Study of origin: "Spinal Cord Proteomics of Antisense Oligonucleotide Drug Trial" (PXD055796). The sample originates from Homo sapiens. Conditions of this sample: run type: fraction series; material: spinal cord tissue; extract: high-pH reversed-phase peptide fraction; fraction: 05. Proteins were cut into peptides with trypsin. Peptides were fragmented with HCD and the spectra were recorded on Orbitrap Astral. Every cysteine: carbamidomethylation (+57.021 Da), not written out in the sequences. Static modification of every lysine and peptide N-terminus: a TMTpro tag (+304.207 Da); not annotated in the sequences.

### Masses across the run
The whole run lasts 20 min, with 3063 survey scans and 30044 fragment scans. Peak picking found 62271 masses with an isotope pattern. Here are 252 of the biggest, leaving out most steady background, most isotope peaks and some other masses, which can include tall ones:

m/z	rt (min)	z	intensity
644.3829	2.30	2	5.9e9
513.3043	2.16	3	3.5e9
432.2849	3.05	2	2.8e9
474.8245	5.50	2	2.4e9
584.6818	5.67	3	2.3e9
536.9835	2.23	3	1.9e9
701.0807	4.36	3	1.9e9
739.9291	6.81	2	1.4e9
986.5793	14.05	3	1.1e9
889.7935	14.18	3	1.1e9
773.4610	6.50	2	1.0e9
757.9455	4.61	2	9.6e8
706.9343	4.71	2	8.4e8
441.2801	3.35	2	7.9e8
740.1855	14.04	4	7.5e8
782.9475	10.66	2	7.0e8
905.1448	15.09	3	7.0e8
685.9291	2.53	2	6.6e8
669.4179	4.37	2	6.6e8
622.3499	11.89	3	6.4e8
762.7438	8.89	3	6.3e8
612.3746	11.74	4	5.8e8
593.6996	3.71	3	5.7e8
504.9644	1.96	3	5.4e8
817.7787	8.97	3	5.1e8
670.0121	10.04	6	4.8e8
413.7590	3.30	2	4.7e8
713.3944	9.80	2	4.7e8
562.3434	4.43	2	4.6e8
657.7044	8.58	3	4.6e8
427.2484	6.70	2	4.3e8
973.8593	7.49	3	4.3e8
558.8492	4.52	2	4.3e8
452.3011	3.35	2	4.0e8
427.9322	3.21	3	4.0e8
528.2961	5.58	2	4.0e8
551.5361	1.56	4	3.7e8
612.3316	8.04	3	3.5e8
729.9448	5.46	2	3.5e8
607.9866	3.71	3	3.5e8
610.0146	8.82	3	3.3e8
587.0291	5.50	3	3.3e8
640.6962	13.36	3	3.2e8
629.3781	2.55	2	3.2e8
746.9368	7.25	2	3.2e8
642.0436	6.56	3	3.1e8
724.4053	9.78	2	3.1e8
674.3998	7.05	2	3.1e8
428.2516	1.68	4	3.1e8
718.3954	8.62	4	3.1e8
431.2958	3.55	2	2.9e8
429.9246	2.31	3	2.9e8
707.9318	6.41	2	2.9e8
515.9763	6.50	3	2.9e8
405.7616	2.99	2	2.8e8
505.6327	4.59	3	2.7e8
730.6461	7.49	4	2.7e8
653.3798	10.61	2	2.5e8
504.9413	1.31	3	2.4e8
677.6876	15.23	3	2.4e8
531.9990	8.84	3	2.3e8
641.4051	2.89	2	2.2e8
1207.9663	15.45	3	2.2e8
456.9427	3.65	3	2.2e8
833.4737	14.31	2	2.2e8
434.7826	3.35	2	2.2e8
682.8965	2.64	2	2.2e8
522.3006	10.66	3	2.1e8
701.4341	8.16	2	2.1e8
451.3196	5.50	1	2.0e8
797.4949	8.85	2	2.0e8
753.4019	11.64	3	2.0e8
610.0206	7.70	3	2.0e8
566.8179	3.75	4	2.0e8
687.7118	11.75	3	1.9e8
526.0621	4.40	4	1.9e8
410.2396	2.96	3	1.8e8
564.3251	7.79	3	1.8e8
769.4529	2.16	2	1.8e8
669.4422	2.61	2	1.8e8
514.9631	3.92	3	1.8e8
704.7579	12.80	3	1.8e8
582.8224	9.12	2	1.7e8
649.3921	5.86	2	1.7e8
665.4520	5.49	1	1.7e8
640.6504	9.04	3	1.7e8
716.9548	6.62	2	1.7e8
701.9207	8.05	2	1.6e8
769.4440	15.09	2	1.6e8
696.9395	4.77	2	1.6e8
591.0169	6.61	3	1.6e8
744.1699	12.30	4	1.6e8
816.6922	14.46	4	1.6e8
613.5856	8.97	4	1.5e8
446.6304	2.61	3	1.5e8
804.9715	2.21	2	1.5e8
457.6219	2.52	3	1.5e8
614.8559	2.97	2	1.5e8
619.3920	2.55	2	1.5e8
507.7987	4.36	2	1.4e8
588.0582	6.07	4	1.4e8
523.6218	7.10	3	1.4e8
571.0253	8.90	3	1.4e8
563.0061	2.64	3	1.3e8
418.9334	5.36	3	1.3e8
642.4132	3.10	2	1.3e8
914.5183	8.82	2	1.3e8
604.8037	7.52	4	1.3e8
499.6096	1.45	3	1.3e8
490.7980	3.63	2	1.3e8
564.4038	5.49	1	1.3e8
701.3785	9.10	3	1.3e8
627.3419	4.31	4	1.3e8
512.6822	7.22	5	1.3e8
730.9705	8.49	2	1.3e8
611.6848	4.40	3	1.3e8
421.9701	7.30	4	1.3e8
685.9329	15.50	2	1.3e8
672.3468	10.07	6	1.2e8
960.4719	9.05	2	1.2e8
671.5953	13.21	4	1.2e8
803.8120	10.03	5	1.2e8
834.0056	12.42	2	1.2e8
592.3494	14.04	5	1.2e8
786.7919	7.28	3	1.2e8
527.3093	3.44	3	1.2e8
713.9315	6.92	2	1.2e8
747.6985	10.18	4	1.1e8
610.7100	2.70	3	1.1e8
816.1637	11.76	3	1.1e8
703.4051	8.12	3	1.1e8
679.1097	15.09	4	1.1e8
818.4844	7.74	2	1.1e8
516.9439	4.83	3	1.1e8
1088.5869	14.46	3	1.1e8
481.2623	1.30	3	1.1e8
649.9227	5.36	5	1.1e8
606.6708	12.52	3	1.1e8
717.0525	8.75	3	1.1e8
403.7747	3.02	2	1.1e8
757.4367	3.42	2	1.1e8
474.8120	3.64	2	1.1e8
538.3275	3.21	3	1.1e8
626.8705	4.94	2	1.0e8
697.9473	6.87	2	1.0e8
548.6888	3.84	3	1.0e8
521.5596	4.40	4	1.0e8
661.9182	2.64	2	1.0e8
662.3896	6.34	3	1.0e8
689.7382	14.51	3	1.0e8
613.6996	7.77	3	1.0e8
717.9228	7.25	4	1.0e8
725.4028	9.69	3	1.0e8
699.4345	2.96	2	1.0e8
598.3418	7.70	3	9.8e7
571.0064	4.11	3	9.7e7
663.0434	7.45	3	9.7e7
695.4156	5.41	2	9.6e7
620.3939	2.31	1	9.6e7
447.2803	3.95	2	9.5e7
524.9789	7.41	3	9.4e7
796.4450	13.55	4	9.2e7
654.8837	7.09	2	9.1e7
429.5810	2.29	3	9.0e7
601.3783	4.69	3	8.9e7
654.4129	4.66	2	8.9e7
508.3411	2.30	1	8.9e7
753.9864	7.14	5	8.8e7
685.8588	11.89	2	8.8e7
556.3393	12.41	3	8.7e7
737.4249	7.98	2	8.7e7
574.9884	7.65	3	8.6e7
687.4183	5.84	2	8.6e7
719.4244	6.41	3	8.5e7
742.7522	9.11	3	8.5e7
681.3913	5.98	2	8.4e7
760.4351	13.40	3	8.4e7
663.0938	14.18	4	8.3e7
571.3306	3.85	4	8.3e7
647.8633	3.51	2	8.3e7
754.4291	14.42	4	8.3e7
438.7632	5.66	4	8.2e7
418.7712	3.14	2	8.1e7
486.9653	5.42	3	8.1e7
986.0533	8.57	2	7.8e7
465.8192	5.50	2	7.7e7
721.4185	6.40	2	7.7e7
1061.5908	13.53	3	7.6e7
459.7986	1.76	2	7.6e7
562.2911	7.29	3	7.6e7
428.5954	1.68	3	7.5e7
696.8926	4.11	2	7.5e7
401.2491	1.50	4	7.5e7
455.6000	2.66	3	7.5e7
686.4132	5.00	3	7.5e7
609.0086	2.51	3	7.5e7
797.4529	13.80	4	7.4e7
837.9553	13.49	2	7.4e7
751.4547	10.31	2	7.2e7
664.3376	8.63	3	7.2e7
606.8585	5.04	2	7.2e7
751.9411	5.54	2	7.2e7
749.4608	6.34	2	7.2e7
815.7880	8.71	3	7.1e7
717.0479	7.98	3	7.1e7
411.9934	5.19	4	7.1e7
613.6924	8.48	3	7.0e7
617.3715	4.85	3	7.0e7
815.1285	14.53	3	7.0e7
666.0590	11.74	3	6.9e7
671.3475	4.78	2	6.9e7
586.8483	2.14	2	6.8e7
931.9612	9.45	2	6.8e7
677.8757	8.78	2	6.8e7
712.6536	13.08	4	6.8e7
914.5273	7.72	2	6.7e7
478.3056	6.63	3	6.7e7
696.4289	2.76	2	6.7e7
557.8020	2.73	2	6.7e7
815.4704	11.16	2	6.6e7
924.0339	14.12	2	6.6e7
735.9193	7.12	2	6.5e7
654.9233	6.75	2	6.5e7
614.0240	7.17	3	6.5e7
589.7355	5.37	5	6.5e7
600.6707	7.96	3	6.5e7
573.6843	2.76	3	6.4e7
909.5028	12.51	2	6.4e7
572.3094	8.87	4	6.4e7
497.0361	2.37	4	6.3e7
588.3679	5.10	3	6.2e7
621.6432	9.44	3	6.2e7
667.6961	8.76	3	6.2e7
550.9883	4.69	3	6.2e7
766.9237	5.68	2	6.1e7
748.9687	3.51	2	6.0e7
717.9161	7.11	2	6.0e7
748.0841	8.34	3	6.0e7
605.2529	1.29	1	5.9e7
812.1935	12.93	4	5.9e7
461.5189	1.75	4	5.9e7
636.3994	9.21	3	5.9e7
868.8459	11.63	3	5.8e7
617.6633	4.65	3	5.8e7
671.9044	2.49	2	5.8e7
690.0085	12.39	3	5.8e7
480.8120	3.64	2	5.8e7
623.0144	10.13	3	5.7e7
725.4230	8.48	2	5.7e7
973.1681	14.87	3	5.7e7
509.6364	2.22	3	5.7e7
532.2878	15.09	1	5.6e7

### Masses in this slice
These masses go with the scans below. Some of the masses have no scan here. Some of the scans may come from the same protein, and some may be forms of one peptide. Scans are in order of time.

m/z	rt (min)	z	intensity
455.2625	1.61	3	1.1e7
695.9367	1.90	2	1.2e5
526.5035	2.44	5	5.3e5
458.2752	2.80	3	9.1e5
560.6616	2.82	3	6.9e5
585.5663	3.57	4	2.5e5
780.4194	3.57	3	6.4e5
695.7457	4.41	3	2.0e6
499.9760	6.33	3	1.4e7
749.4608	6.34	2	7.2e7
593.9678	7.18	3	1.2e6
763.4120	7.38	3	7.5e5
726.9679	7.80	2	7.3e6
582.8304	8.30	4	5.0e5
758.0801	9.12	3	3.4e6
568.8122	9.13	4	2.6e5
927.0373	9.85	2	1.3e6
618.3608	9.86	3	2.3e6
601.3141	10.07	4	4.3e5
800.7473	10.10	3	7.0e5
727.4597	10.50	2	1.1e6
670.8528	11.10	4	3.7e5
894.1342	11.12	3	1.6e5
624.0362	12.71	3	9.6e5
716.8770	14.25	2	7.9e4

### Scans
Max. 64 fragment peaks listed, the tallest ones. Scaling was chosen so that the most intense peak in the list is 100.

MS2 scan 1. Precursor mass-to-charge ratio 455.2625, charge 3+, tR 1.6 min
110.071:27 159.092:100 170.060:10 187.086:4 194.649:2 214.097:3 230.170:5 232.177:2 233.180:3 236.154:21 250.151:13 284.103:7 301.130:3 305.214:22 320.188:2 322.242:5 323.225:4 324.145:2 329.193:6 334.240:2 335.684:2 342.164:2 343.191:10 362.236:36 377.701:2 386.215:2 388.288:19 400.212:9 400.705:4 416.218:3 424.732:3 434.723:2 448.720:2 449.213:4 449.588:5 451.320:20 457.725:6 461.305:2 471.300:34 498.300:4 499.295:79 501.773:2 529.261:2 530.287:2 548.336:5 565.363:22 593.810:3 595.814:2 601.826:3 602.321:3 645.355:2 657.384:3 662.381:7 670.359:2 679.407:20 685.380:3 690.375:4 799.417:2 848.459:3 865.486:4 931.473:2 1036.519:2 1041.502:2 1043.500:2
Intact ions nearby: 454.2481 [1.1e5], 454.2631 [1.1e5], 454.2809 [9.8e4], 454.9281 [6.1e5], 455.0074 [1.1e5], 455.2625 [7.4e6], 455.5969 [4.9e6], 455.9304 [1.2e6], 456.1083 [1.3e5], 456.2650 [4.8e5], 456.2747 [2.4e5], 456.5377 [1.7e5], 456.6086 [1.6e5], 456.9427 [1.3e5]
Marked peaks: none
Call: no confident match

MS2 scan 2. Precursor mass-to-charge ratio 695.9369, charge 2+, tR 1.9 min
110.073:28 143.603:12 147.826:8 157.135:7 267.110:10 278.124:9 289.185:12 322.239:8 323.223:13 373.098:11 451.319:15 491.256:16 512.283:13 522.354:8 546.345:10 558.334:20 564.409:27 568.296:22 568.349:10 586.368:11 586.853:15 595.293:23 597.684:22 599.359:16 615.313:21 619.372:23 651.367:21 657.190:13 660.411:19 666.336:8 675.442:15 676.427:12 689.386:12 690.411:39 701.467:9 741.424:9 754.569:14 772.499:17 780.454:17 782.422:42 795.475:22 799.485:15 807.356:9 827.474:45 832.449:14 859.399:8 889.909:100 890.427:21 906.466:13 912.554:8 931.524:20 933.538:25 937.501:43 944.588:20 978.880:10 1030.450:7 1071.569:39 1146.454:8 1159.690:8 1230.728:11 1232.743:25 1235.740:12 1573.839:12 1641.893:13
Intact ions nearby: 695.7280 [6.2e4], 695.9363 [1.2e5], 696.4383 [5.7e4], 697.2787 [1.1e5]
Marked peaks: y1 (451.319); y2 (564.409); y3 (701.467); y4 (772.499); y6 (944.588); b4 (619.372); b5 (690.411); b6 (827.474); immonium H (110.073)
Call: AATAAHLK - good
From: E3 ubiquitin-protein ligase UBR3 (UBR3, Q6ZT12)

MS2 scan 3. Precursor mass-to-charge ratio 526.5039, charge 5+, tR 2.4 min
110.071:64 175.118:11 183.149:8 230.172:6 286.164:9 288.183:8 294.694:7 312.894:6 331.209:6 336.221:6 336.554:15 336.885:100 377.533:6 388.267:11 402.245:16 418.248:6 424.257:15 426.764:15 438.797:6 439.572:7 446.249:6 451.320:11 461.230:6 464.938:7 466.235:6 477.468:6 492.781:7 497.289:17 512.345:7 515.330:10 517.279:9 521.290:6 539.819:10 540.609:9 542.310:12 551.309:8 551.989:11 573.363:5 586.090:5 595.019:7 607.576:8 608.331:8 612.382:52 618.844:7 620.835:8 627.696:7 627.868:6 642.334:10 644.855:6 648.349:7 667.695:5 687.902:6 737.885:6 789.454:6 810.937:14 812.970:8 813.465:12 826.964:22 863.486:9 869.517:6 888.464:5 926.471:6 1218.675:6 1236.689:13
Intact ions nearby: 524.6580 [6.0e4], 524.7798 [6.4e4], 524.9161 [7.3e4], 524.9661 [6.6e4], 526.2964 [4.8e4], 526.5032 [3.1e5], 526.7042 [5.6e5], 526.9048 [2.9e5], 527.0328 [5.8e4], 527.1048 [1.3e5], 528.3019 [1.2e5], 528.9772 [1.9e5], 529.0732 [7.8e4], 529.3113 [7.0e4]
Marked peaks: y1 (175.118); y4 (402.245); y5 (515.330); y6 (612.382); y8 (863.486); y11 (1236.689); y11^2 (618.844); y15^2 (810.937); b3^3 (336.885); b7^3 (464.938); b8^3 (497.289); b9^2 (826.964); b2-NH3^2 (438.797); b7-H2O^2 (687.902); b17-H2O^2 (1218.675); immonium H (110.071)
Call: RKDPEGTPYINHPIGVAR - firm
From: Guanosine-3',5'-bis(diphosphate) 3'-pyrophosphohydrolase MESH1 (HDDC3, Q8N4P3)

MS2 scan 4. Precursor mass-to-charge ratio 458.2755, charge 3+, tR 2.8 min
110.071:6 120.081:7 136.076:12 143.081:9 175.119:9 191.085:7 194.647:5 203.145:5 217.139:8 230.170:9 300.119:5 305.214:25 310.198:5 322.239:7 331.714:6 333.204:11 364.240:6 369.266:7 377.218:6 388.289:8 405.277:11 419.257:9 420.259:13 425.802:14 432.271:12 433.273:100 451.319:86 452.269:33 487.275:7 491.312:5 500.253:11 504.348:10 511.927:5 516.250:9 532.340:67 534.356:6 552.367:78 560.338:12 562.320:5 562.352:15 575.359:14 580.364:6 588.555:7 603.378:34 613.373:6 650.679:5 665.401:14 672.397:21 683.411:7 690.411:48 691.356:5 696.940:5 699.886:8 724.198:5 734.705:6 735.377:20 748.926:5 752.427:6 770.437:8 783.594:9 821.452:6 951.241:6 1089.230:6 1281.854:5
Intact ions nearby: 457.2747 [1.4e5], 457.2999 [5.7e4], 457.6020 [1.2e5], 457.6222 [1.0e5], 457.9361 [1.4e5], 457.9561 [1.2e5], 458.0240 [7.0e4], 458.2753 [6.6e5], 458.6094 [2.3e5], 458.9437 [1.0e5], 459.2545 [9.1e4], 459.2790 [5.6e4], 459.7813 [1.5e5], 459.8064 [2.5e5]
Marked peaks: y1 (451.319); y2 (552.367); y3 (683.411); y4 (770.437); b1 (433.273); b2 (532.340); b3 (603.378); b4 (690.411); b5 (821.452); y2-H2O (534.356); y3-H2O (665.401); y3-H2O^2 (333.204); y4-H2O (752.427); b4-H2O (672.397); a1 (405.277); a2 (504.348); p-H2O^3 (452.269); intact tag (305.214)
Call: QVASMTK - firm
From: Fatty acid-binding protein, heart (FABP3, P05413)

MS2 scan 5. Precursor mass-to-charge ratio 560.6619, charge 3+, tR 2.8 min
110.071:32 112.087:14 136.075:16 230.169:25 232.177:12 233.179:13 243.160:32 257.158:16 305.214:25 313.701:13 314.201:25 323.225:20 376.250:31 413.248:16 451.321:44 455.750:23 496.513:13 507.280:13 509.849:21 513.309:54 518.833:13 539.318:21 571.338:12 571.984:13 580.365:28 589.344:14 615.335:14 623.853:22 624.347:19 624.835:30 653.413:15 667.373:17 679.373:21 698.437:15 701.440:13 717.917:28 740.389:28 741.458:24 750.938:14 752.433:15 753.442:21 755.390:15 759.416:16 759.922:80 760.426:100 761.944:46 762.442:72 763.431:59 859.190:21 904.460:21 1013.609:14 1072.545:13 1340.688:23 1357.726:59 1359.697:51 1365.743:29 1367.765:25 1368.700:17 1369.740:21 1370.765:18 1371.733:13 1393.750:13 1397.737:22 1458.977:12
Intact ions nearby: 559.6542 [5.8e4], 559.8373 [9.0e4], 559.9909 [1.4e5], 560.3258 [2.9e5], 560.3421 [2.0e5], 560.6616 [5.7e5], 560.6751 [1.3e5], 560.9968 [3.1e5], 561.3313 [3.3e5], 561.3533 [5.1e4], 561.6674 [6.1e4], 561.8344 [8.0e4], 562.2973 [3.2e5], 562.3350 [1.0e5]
Marked peaks: y1 (451.321); y6 (1013.609); y7^2 (571.338); b2 (539.318); b3 (667.373); b8^2 (615.335); immonium R-NH3 (112.087); intact tag (305.214)
Call: SFQPRPPDK - good
From: Cytochrome c oxidase assembly protein COX19 (COX19, Q49B96)

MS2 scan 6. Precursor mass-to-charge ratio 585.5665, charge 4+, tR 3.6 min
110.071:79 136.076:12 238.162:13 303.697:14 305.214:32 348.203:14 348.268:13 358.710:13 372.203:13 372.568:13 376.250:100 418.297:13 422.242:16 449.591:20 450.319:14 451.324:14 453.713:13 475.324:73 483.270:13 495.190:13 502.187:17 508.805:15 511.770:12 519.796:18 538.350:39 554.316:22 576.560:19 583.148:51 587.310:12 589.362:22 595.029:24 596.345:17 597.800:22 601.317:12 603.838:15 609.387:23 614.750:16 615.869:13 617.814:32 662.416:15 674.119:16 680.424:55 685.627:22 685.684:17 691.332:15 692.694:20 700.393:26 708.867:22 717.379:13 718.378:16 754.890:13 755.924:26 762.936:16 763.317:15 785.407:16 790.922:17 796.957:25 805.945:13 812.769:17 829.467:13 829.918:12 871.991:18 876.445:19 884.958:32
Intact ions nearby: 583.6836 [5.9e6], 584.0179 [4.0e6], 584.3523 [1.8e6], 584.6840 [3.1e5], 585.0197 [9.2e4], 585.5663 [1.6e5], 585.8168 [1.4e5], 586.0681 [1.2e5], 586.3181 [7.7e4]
Marked peaks: y1 (451.324); y2 (538.350); y3 (609.387); y4 (680.424); y11^2 (754.890); b1 (376.250); b2 (475.324); b3 (589.362); y4-H2O (662.416); y10-H2O^2 (717.379); b4-NH3 (700.393); int(PLH) (348.203); immonium H (110.071); immonium Y (136.076); intact tag (305.214)
Call: AVNQNGCTPLHYAASK - firm
From: 26S proteasome non-ATPase regulatory subunit 10 (PSMD10, O75832)

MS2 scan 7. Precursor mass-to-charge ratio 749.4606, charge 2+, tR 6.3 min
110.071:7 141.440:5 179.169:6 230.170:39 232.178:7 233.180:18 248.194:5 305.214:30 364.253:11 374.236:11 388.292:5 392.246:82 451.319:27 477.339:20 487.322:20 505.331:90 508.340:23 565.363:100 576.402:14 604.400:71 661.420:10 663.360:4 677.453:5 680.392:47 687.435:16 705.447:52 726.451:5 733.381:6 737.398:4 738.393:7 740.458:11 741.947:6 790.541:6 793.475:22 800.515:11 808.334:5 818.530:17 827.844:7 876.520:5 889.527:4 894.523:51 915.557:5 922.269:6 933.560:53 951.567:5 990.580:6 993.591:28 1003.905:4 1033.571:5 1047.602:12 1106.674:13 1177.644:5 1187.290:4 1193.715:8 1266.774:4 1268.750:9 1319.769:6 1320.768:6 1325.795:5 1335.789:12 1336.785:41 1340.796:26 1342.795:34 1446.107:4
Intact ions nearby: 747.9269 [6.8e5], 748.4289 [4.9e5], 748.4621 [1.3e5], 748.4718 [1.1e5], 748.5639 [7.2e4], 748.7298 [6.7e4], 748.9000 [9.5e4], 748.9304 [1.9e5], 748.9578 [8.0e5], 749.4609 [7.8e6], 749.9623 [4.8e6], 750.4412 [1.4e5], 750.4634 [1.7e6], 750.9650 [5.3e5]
Marked peaks: y1 (451.319); y2 (508.340); y3 (565.363); y4 (680.392); y5 (793.475); y6 (894.523); y7 (993.591); y8 (1106.674); b1 (392.246); b2 (505.331); b3 (604.400); b4 (705.447); b5 (818.530); b6 (933.560); b7 (990.580); b8 (1047.602); y4-NH3 (663.360); y6-H2O (876.520); b2-H2O (487.322); b4-H2O (687.435); b5-H2O (800.515); a1 (364.253); a2 (477.339); a3 (576.402); a4 (677.453); a5 (790.541); p-H2O^2 (740.458); intact tag (305.214)
Call: SIVTLDGGK - firm
From: Fatty acid-binding protein, heart (FABP3, P05413)

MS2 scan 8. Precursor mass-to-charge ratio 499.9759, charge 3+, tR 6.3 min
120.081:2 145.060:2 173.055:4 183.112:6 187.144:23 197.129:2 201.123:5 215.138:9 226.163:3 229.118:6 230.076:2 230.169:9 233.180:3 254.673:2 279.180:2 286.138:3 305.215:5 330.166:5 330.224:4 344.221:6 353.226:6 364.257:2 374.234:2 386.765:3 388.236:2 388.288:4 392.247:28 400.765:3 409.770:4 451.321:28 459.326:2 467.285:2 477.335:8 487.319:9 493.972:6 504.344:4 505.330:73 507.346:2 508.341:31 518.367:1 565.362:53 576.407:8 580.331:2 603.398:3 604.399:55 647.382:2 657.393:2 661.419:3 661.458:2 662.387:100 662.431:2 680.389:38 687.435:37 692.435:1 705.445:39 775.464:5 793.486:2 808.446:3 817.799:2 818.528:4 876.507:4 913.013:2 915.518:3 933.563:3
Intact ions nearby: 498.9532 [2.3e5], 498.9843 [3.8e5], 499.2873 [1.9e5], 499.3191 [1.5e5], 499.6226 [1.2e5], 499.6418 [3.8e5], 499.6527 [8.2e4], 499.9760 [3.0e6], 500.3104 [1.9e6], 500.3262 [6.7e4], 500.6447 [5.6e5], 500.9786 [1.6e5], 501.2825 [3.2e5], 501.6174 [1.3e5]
Same neutral mass as scan 7, in a different charge state and at about the same time. Shared peaks include that scan's b3, b4, b5, b6, y1, y2, y3 and y4.
Marked peaks: y1 (451.321); y1^2 (226.163); y2 (508.341); y2^2 (254.673); y3 (565.362); y4 (680.389); b1 (392.247); b2 (505.330); b3 (604.399); b4 (705.445); b5 (818.528); b6 (933.563); y5-H2O (775.464); y5-H2O^2 (388.236); y6-H2O (876.507); b2-H2O (487.319); b4-H2O (687.435); a2 (477.335); a3 (576.407); p-H2O^3 (493.972); int(DG-CO) (145.060); int(DG) (173.055); int(VT-H2O) (183.112); int(TL-CO) (187.144); int(TL-H2O) (197.129); int(VT) (201.123); int(TL) (215.138); int(LD) (229.118); int(DGG) (230.076); int(LDG) (286.138); int(TLD) (330.166); intact tag (305.215)
Call: SIVTLDGGK - firm
From: Fatty acid-binding protein, heart (FABP3, P05413)

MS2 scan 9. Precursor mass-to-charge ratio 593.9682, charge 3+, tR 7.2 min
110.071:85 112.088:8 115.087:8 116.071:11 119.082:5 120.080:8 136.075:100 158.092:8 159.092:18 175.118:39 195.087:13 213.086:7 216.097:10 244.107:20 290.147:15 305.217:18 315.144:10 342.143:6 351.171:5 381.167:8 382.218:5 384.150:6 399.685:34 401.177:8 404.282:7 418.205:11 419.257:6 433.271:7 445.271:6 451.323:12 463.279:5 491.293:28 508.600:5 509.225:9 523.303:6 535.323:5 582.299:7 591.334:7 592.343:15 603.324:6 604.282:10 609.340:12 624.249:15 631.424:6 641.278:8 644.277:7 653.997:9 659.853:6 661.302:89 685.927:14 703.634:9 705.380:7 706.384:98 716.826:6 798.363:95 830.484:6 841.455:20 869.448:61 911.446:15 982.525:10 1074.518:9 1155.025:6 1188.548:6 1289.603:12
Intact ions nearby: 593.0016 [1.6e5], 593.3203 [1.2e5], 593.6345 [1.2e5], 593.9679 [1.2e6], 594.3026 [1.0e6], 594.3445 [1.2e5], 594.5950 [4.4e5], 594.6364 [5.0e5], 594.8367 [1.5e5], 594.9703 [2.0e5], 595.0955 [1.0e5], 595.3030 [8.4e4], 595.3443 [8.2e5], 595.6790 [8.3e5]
Marked peaks: y1 (175.118); y2 (290.147); y3 (418.205); y4 (604.282); y5 (661.302); y6 (798.363); y6^2 (399.685); y7 (911.446); y8 (1074.518); y9 (1188.548); y10 (1289.603); b1 (491.293); b2 (592.343); b3 (706.384); b4 (869.448); b5 (982.525); y1-NH3 (158.092); y3-NH3 (401.177); y5-NH3 (644.277); a4 (841.455); int(HG) (195.087); int(TN) (216.097); int(GW) (244.107); int(WQ) (315.144); int(HGW) (381.167); int(HGWQ) (509.225); immonium H (110.071); immonium R-NH3 (112.088); immonium Y (136.075); immonium W (159.092)
Call: WTNYIHGWQDR - firm
From: Ceramide transfer protein (CERT1, Q9Y5P4)

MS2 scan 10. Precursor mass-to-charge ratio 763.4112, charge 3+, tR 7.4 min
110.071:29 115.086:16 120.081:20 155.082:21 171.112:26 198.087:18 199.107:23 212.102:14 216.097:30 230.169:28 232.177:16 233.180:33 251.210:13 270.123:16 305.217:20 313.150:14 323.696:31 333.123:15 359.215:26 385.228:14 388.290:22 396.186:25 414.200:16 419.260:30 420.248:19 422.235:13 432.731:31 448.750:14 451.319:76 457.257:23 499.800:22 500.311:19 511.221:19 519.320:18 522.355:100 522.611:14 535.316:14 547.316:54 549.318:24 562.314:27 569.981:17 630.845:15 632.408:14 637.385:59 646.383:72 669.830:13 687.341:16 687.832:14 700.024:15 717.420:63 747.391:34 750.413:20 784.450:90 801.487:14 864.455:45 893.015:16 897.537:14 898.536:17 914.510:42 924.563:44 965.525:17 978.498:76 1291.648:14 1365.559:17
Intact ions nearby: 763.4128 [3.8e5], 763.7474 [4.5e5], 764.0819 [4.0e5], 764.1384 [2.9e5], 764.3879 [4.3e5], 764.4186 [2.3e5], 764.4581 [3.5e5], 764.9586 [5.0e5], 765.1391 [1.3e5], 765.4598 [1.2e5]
Marked peaks: y1 (451.319); y2 (522.355); y3 (637.385); y4 (784.450); y5 (897.537); y6^2 (499.800); b1 (419.260); b2 (547.316); b3 (646.383); b4 (717.420); b5 (864.455); b6 (978.498); a2 (519.320); int(VA) (171.112); int(TN-H2O) (198.087); int(PT) (199.107); int(NP) (212.102); int(TN) (216.097); int(NPT) (313.150); int(AM[Oxidation]N) (333.123); int(PTNT) (414.200); immonium F (120.081)
Call: NQVAM[Oxidation]NPTNTIFDAK - firm
From: Heat shock-related 70 kDa protein 2 (HSPA2, P54652)

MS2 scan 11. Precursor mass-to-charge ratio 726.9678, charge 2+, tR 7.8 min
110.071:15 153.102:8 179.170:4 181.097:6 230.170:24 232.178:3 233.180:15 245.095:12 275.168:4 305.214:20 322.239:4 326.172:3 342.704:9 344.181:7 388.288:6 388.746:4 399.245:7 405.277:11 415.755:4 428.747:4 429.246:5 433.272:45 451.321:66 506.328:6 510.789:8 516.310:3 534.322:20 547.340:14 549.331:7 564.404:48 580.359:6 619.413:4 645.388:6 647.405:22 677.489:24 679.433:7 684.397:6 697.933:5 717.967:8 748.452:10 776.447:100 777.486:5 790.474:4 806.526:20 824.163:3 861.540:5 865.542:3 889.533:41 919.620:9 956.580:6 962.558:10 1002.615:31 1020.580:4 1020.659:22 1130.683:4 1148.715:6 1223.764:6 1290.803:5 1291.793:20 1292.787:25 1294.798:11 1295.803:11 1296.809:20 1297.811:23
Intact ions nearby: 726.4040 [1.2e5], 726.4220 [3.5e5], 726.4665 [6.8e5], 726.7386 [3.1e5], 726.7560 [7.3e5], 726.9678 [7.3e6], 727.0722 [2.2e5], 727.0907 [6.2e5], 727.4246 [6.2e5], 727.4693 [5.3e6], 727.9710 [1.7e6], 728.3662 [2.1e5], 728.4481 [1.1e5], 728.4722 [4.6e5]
Marked peaks: y1 (451.321); y2 (564.404); y3 (677.489); y4 (806.526); y5 (919.620); y6 (1020.659); b1 (433.272); b2 (534.322); b3 (647.405); b4 (776.447); b5 (889.533); b6 (1002.615); b2-H2O (516.310); a1 (405.277); a2 (506.328); a3 (619.413); a4 (748.452); a5 (861.540); p-H2O^2 (717.967); int(TLE-H2O) (326.172); int(TLE) (344.181); intact tag (305.214)
Call: QTLEILK - good
From: Prefoldin subunit 3 (VBP1, P61758) (or a close relative)

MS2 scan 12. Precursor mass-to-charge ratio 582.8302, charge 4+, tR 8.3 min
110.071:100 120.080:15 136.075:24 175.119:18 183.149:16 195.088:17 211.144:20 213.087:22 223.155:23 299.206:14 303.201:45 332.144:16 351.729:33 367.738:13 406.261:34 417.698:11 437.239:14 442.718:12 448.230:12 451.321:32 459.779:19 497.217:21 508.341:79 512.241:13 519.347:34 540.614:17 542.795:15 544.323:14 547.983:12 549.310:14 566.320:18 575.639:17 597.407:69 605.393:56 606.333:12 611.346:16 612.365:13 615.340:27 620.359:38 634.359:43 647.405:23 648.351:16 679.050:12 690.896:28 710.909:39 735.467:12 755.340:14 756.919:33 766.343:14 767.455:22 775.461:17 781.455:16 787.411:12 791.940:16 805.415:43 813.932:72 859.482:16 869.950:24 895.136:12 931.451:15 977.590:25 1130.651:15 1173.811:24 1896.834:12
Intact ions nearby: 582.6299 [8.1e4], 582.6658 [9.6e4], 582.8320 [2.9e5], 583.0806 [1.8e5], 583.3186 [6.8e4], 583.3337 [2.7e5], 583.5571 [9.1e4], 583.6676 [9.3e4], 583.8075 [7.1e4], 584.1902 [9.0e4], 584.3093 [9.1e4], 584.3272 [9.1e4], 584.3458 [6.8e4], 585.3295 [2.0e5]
Marked peaks: y1 (451.321); y2 (508.341); y3 (605.393); y3^2 (303.201); y4^2 (351.729); b1 (406.261); b2 (519.347); b3 (647.405); b4 (775.461); b7 (1130.651); b8^2 (634.359); b9^2 (690.896); b11^2 (813.932); b11-NH3^2 (805.415); int(DP) (213.087); int(HIMD) (497.217); immonium H (110.071)
Call: TLQQQINHIMDPPGK - firm
From: Isoform 2 of Phosphatidate cytidylyltransferase, mitochondrial (TAMM41, Q96BW9-2) (or a close relative)

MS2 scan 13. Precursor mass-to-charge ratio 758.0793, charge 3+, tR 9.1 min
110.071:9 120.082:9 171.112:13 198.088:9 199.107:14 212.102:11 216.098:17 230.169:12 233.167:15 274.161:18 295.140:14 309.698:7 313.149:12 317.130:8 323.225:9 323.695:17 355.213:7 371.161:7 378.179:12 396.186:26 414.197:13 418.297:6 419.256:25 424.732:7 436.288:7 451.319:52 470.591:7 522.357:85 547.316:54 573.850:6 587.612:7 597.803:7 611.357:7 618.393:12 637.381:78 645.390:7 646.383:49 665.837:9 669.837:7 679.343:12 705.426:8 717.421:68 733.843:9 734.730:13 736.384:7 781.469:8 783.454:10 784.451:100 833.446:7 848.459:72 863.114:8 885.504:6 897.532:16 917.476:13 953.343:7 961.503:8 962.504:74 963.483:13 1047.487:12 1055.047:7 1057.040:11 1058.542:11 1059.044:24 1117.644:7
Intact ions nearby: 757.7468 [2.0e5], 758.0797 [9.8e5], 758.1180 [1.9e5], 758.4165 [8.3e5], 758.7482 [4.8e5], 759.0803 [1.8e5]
Against scan 10, this peptide measures about 16.00 Da lighter. Recurring here: that scan's b2, b3, b4, y1, y2, y3, y4 and y5. Moved by the same mass: scan 10's b5 to 848.459, b6 to 962.504.
Marked peaks: y1 (451.319); y2 (522.357); y3 (637.381); y4 (784.451); y5 (897.532); b1 (419.256); b2 (547.316); b3 (646.383); b4 (717.421); b5 (848.459); b6 (962.504); a3 (618.393); int(VA) (171.112); int(TN-H2O) (198.088); int(PT) (199.107); int(NP) (212.102); int(TN) (216.098); int(NPT-H2O) (295.140); int(NPT) (313.149); int(AMN) (317.130); int(PTNT) (414.197); immonium F (120.082)
Call: NQVAMNPTNTIFDAK - firm
From: Heat shock-related 70 kDa protein 2 (HSPA2, P54652)

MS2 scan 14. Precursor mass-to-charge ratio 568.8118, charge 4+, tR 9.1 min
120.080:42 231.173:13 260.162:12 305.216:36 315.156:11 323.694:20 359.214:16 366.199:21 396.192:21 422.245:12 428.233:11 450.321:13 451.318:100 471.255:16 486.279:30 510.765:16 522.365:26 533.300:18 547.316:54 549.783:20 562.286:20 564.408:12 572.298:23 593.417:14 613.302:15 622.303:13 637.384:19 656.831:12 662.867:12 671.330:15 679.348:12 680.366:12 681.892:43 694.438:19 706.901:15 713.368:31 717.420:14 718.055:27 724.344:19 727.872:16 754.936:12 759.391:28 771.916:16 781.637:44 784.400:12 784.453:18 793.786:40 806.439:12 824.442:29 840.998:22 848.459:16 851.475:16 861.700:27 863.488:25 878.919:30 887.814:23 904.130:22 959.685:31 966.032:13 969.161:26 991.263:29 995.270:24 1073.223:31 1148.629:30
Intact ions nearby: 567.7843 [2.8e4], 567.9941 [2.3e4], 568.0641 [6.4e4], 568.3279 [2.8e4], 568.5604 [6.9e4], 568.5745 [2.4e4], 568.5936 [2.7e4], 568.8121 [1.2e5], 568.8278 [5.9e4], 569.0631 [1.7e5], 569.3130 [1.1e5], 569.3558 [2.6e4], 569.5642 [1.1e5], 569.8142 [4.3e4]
Same neutral mass as scan 13, at another charge and at about the same time. The peaks in common include that scan's b2, b4, b5, y1, y3 and y4.
Marked peaks: y1 (451.318); y3 (637.384); y4 (784.453); b2 (547.316); b4 (717.420); b5 (848.459); immonium F (120.080); intact tag (305.216)
Call: NQVAMNPTNTIFDAK - firm
From: Heat shock-related 70 kDa protein 2 (HSPA2, P54652)

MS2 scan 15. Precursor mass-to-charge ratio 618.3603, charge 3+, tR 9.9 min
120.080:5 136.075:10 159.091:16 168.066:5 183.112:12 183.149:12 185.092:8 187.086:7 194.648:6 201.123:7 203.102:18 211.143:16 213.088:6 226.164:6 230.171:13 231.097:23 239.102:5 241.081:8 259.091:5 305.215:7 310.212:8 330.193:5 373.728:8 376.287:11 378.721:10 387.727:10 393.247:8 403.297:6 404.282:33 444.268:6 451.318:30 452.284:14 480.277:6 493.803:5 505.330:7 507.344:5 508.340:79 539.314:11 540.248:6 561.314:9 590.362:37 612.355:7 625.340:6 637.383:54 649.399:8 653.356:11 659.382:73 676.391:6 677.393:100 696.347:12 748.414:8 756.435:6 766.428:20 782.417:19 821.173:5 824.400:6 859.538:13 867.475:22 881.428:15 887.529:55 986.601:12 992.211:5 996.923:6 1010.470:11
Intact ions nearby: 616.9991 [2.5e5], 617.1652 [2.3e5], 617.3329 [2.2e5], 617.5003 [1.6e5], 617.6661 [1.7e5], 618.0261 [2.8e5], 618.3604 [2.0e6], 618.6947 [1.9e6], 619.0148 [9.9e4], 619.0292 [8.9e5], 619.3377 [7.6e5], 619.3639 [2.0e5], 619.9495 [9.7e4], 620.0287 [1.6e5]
Marked peaks: y1 (451.318); y1^2 (226.164); y2 (508.340); y3 (637.383); y4 (766.428); y5 (867.475); b1 (404.282); b2 (590.362); b3 (677.393); b5 (887.529); b6 (986.601); y4-H2O (748.414); b3-H2O (659.382); b4-H2O (756.435); a1 (376.287); a3 (649.399); a5 (859.538); p-H2O^3 (612.355); int(VT-H2O) (183.112); int(PL-CO) (183.149); int(SP) (185.092); int(VT) (201.123); int(TE-CO) (203.102); int(PL) (211.143); int(TE-H2O) (213.088); int(TE) (231.097); int(EE-H2O) (241.081); int(EE) (259.091); int(PLV) (310.212); immonium W (159.091); intact tag (305.215)
Call: VWSPLVTEEGK - firm
From: PDZ and LIM domain protein 1 (PDLIM1, O00151)

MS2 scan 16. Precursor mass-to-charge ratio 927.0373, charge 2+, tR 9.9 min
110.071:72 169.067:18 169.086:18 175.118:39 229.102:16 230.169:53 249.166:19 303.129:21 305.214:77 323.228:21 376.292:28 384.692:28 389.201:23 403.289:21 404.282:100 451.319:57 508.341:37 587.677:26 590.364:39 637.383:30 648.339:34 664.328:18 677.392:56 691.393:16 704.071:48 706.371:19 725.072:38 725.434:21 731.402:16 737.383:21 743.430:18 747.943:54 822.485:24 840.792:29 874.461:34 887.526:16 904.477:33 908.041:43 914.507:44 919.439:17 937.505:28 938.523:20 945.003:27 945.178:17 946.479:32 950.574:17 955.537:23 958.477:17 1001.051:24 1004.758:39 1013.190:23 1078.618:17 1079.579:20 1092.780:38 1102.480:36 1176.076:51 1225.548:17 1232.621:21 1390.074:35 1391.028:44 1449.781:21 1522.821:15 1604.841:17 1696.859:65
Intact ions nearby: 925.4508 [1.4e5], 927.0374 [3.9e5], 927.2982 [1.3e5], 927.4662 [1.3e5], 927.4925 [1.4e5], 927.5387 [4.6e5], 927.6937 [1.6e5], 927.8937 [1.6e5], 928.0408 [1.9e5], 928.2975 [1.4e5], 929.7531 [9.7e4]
The same neutral mass as scan 15, in a different charge state and at about the same time. Recurring here: that scan's b1, b2, b3, b5, y1, y2 and y3.
Marked peaks: y1 (451.319); y2 (508.341); y3 (637.383); y10 (1449.781); b1 (404.282); b2 (590.364); b3 (677.392); b5 (887.526); a1 (376.292); intact tag (305.214)
Call: VWSPLVTEEGK - firm
From: PDZ and LIM domain protein 1 (PDLIM1, O00151)

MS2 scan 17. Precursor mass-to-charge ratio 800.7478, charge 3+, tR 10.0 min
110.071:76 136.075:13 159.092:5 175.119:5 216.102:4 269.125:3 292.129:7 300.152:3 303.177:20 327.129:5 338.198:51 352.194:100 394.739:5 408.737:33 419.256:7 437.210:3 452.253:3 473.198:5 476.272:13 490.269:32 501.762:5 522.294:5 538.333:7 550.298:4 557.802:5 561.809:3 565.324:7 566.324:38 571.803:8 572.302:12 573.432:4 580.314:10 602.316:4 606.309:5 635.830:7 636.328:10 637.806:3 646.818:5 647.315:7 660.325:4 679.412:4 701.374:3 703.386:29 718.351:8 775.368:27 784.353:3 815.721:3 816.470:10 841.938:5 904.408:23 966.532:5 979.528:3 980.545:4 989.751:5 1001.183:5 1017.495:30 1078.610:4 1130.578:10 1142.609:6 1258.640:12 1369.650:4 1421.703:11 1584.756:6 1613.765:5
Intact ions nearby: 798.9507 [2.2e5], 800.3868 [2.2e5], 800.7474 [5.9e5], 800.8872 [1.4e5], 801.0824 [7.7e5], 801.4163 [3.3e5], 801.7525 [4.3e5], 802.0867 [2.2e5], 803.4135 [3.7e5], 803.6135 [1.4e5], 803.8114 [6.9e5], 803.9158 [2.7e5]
Marked peaks: y1 (175.119); y2 (303.177); y5 (647.315); y6 (718.351); y7 (775.368); y8 (904.408); y9 (1017.495); y10 (1130.578); y11 (1258.640); y12 (1421.703); y13 (1584.756); b1 (419.256); b2 (566.324); b3 (703.386); b3^2 (352.194); b4 (816.470); b4^2 (408.737); b5 (979.528); b5^2 (490.269); b6 (1142.609); b6^2 (571.803); b7^2 (635.830); b11^2 (841.938); a2 (538.333); int(YQ) (292.129); int(SQEQ) (473.198); immonium H (110.071); immonium Y (136.075); b7^2 13C (636.328)
Call: NFHIYYQLLEGASQEQR - firm
From: Unconventional myosin-If (MYO1F, O00160)

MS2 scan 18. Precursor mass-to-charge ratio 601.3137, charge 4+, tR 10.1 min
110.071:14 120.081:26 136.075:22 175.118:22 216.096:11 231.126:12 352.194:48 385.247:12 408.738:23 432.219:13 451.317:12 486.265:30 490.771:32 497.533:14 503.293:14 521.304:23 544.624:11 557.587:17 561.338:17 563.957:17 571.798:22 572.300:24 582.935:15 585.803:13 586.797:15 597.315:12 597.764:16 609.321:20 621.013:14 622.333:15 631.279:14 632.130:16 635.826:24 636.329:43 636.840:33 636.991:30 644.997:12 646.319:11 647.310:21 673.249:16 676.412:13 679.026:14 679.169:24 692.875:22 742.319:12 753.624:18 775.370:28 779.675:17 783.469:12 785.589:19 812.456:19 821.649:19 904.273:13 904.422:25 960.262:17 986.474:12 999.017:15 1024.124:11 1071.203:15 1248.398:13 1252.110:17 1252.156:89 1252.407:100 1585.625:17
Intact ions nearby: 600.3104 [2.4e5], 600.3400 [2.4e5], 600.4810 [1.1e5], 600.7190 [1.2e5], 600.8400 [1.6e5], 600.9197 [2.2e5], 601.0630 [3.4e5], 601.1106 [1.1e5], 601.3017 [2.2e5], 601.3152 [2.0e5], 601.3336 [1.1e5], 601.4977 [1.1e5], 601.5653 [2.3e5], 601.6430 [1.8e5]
Marked peaks: y1 (175.118); y3 (432.219); y5 (647.310); y7 (775.370); y8 (904.422); b3^2 (352.194); b4^2 (408.738); b6^2 (571.798); b7^2 (635.826); int(GAS) (216.096); immonium H (110.071); immonium F (120.081); immonium Y (136.075); b6^2 13C (572.300); b7^2 13C (636.329)
Call: NFHIYYQLLEGASQEQR selected as M+2 - firm
From: Unconventional myosin-If (MYO1F, O00160)

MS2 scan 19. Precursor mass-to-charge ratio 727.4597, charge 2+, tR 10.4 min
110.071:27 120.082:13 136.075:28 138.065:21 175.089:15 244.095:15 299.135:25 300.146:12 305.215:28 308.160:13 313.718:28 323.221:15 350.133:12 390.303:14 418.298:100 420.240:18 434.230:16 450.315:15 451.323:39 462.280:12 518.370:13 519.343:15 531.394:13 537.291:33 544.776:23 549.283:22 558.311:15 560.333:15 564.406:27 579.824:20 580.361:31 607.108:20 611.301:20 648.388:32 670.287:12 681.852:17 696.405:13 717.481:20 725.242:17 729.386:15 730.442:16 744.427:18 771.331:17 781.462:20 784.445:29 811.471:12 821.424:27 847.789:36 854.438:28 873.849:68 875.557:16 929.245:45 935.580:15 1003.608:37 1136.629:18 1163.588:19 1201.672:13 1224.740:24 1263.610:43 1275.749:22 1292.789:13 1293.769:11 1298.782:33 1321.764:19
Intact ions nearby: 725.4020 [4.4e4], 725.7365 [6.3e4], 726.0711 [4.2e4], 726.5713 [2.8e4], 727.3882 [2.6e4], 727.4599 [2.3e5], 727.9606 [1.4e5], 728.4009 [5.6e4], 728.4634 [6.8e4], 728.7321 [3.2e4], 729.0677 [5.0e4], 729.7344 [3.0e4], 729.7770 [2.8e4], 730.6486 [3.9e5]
Marked peaks: y1 (451.323); y2 (580.361); y5 (935.580); b1 (418.298); b2 (519.343); b3 (648.388); b6 (1003.608); a1 (390.303); intact tag (305.215)
Call: LTELLEK - good
From: DnaJ homolog subfamily C member 13 (DNAJC13, O75165)

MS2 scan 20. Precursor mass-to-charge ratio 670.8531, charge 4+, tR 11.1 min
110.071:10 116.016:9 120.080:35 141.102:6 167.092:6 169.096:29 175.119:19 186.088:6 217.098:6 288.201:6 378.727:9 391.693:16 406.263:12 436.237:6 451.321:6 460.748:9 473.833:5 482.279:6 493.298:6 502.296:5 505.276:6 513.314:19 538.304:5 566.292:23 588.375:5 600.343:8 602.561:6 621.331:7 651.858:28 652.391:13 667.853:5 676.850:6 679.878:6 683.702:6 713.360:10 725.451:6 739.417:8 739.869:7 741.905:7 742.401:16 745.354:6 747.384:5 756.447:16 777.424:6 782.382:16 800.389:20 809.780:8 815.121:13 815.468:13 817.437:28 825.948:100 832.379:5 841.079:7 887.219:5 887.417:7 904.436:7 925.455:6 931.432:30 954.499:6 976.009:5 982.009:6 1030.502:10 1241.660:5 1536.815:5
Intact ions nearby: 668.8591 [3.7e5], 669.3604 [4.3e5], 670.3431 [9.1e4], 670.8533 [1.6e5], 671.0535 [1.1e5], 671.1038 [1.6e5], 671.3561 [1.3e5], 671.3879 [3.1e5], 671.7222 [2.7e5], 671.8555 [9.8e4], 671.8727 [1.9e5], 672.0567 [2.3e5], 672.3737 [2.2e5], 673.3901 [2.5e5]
Marked peaks: y1 (175.119); y2 (288.201); y4 (513.314); y6 (756.447); y6^2 (378.727); y7^2 (436.237); y10 (1241.660); y10^2 (621.331); y12^2 (741.905); y13^2 (777.424); y14^2 (825.948); b1 (406.263); b2 (566.292); b3 (713.360); b4 (800.389); b5 (931.432); b6 (1030.502); y5-NH3 (652.391); y6-NH3 (739.417); y11-NH3^2 (676.850); y13-NH3 (1536.815); y14-NH3^2 (817.437); y17-NH3^2 (976.009); b4-H2O (782.382); int(PA-CO) (141.102); int(PA) (169.096); immonium F (120.080)
Call: TCFSMVPALQQELDSRPQLR - firm
From: Isochorismatase domain-containing protein 2 (ISOC2, Q96AB3)

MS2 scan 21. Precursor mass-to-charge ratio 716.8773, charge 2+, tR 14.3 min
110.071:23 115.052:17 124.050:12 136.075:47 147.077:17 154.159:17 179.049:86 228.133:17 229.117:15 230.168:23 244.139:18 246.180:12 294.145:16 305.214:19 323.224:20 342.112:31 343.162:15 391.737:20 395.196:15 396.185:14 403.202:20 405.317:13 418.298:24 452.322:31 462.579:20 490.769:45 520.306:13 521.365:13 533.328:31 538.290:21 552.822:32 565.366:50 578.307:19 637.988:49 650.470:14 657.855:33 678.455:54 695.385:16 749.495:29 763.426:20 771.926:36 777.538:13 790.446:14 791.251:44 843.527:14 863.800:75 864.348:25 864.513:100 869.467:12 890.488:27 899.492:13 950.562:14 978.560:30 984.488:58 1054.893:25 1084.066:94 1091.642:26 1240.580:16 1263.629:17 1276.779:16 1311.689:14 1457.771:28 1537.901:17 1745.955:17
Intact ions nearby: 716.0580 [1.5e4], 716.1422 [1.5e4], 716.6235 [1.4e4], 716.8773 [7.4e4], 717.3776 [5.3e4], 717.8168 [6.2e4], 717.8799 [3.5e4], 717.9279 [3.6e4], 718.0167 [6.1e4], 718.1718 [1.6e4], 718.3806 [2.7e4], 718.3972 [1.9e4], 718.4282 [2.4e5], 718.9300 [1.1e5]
Marked peaks: y1 (179.049); y2 (342.112); b2 (565.366); b3 (678.455); b4 (749.495); b5 (864.513); b6 (978.560); b7 (1091.642); a6 (950.562); int(DNL) (343.162); immonium Y (136.075); intact tag (305.214)
Call: FLLADNLYC - firm
From: Prefoldin subunit 3 (VBP1, P61758)

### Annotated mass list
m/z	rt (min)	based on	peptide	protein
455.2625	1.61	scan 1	unknown	-
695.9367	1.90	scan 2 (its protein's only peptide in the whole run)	AATAAHLK	UBR3 (rests on one peptide)
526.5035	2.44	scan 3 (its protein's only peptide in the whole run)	RKDPEGTPYINHPIGVAR	HDDC3 (rests on one peptide)
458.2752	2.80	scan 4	QVASMTK	FABP3
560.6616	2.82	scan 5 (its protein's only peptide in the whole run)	SFQPRPPDK	COX19 (rests on one peptide)
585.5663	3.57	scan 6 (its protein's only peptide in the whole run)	AVNQNGCTPLHYAASK	PSMD10 (rests on one peptide)
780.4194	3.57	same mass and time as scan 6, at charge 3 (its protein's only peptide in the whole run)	AVNQNGCTPLHYAASK	PSMD10 (rests on one peptide)
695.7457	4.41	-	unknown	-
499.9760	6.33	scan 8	SIVTLDGGK	FABP3
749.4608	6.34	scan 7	SIVTLDGGK	FABP3
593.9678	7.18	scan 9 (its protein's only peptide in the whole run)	WTNYIHGWQDR	CERT1 (rests on one peptide)
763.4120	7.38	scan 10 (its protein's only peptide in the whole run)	NQVAM[Oxidation]NPTNTIFDAK	HSPA2 (rests on one peptide)
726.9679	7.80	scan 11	QTLEILK	VBP1 (or a close relative)
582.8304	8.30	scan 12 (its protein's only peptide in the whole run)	TLQQQINHIMDPPGK	TAMM41 (or a close relative) (rests on one peptide)
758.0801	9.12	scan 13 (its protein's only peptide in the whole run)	NQVAMNPTNTIFDAK	HSPA2 (rests on one peptide)
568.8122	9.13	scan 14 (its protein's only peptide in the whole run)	NQVAMNPTNTIFDAK	HSPA2 (rests on one peptide)
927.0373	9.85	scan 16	VWSPLVTEEGK	PDLIM1
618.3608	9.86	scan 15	VWSPLVTEEGK	PDLIM1
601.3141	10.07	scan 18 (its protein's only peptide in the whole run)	NFHIYYQLLEGASQEQR selected as M+2	MYO1F (rests on one peptide)
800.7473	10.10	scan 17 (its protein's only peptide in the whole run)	NFHIYYQLLEGASQEQR	MYO1F (rests on one peptide)
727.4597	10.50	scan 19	LTELLEK	DNAJC13
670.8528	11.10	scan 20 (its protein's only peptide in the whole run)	TCFSMVPALQQELDSRPQLR	ISOC2 (rests on one peptide)
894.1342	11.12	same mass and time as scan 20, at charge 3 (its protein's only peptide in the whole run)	TCFSMVPALQQELDSRPQLR	ISOC2 (rests on one peptide)
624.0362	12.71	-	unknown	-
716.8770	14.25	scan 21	FLLADNLYC	VBP1

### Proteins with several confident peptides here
- Scans 4, 7 and 8: 2 peptides of Fatty acid-binding protein, heart (FABP3, P05413). These scans cover residues 32-38 and 83-91 of its 133 residues.
- Scans 11 and 21: 2 peptides of Prefoldin subunit 3 (VBP1, P61758). These scans cover residues 83-89 and 105-113 of its 197 residues. 1 of the peptides could also come from a close relative.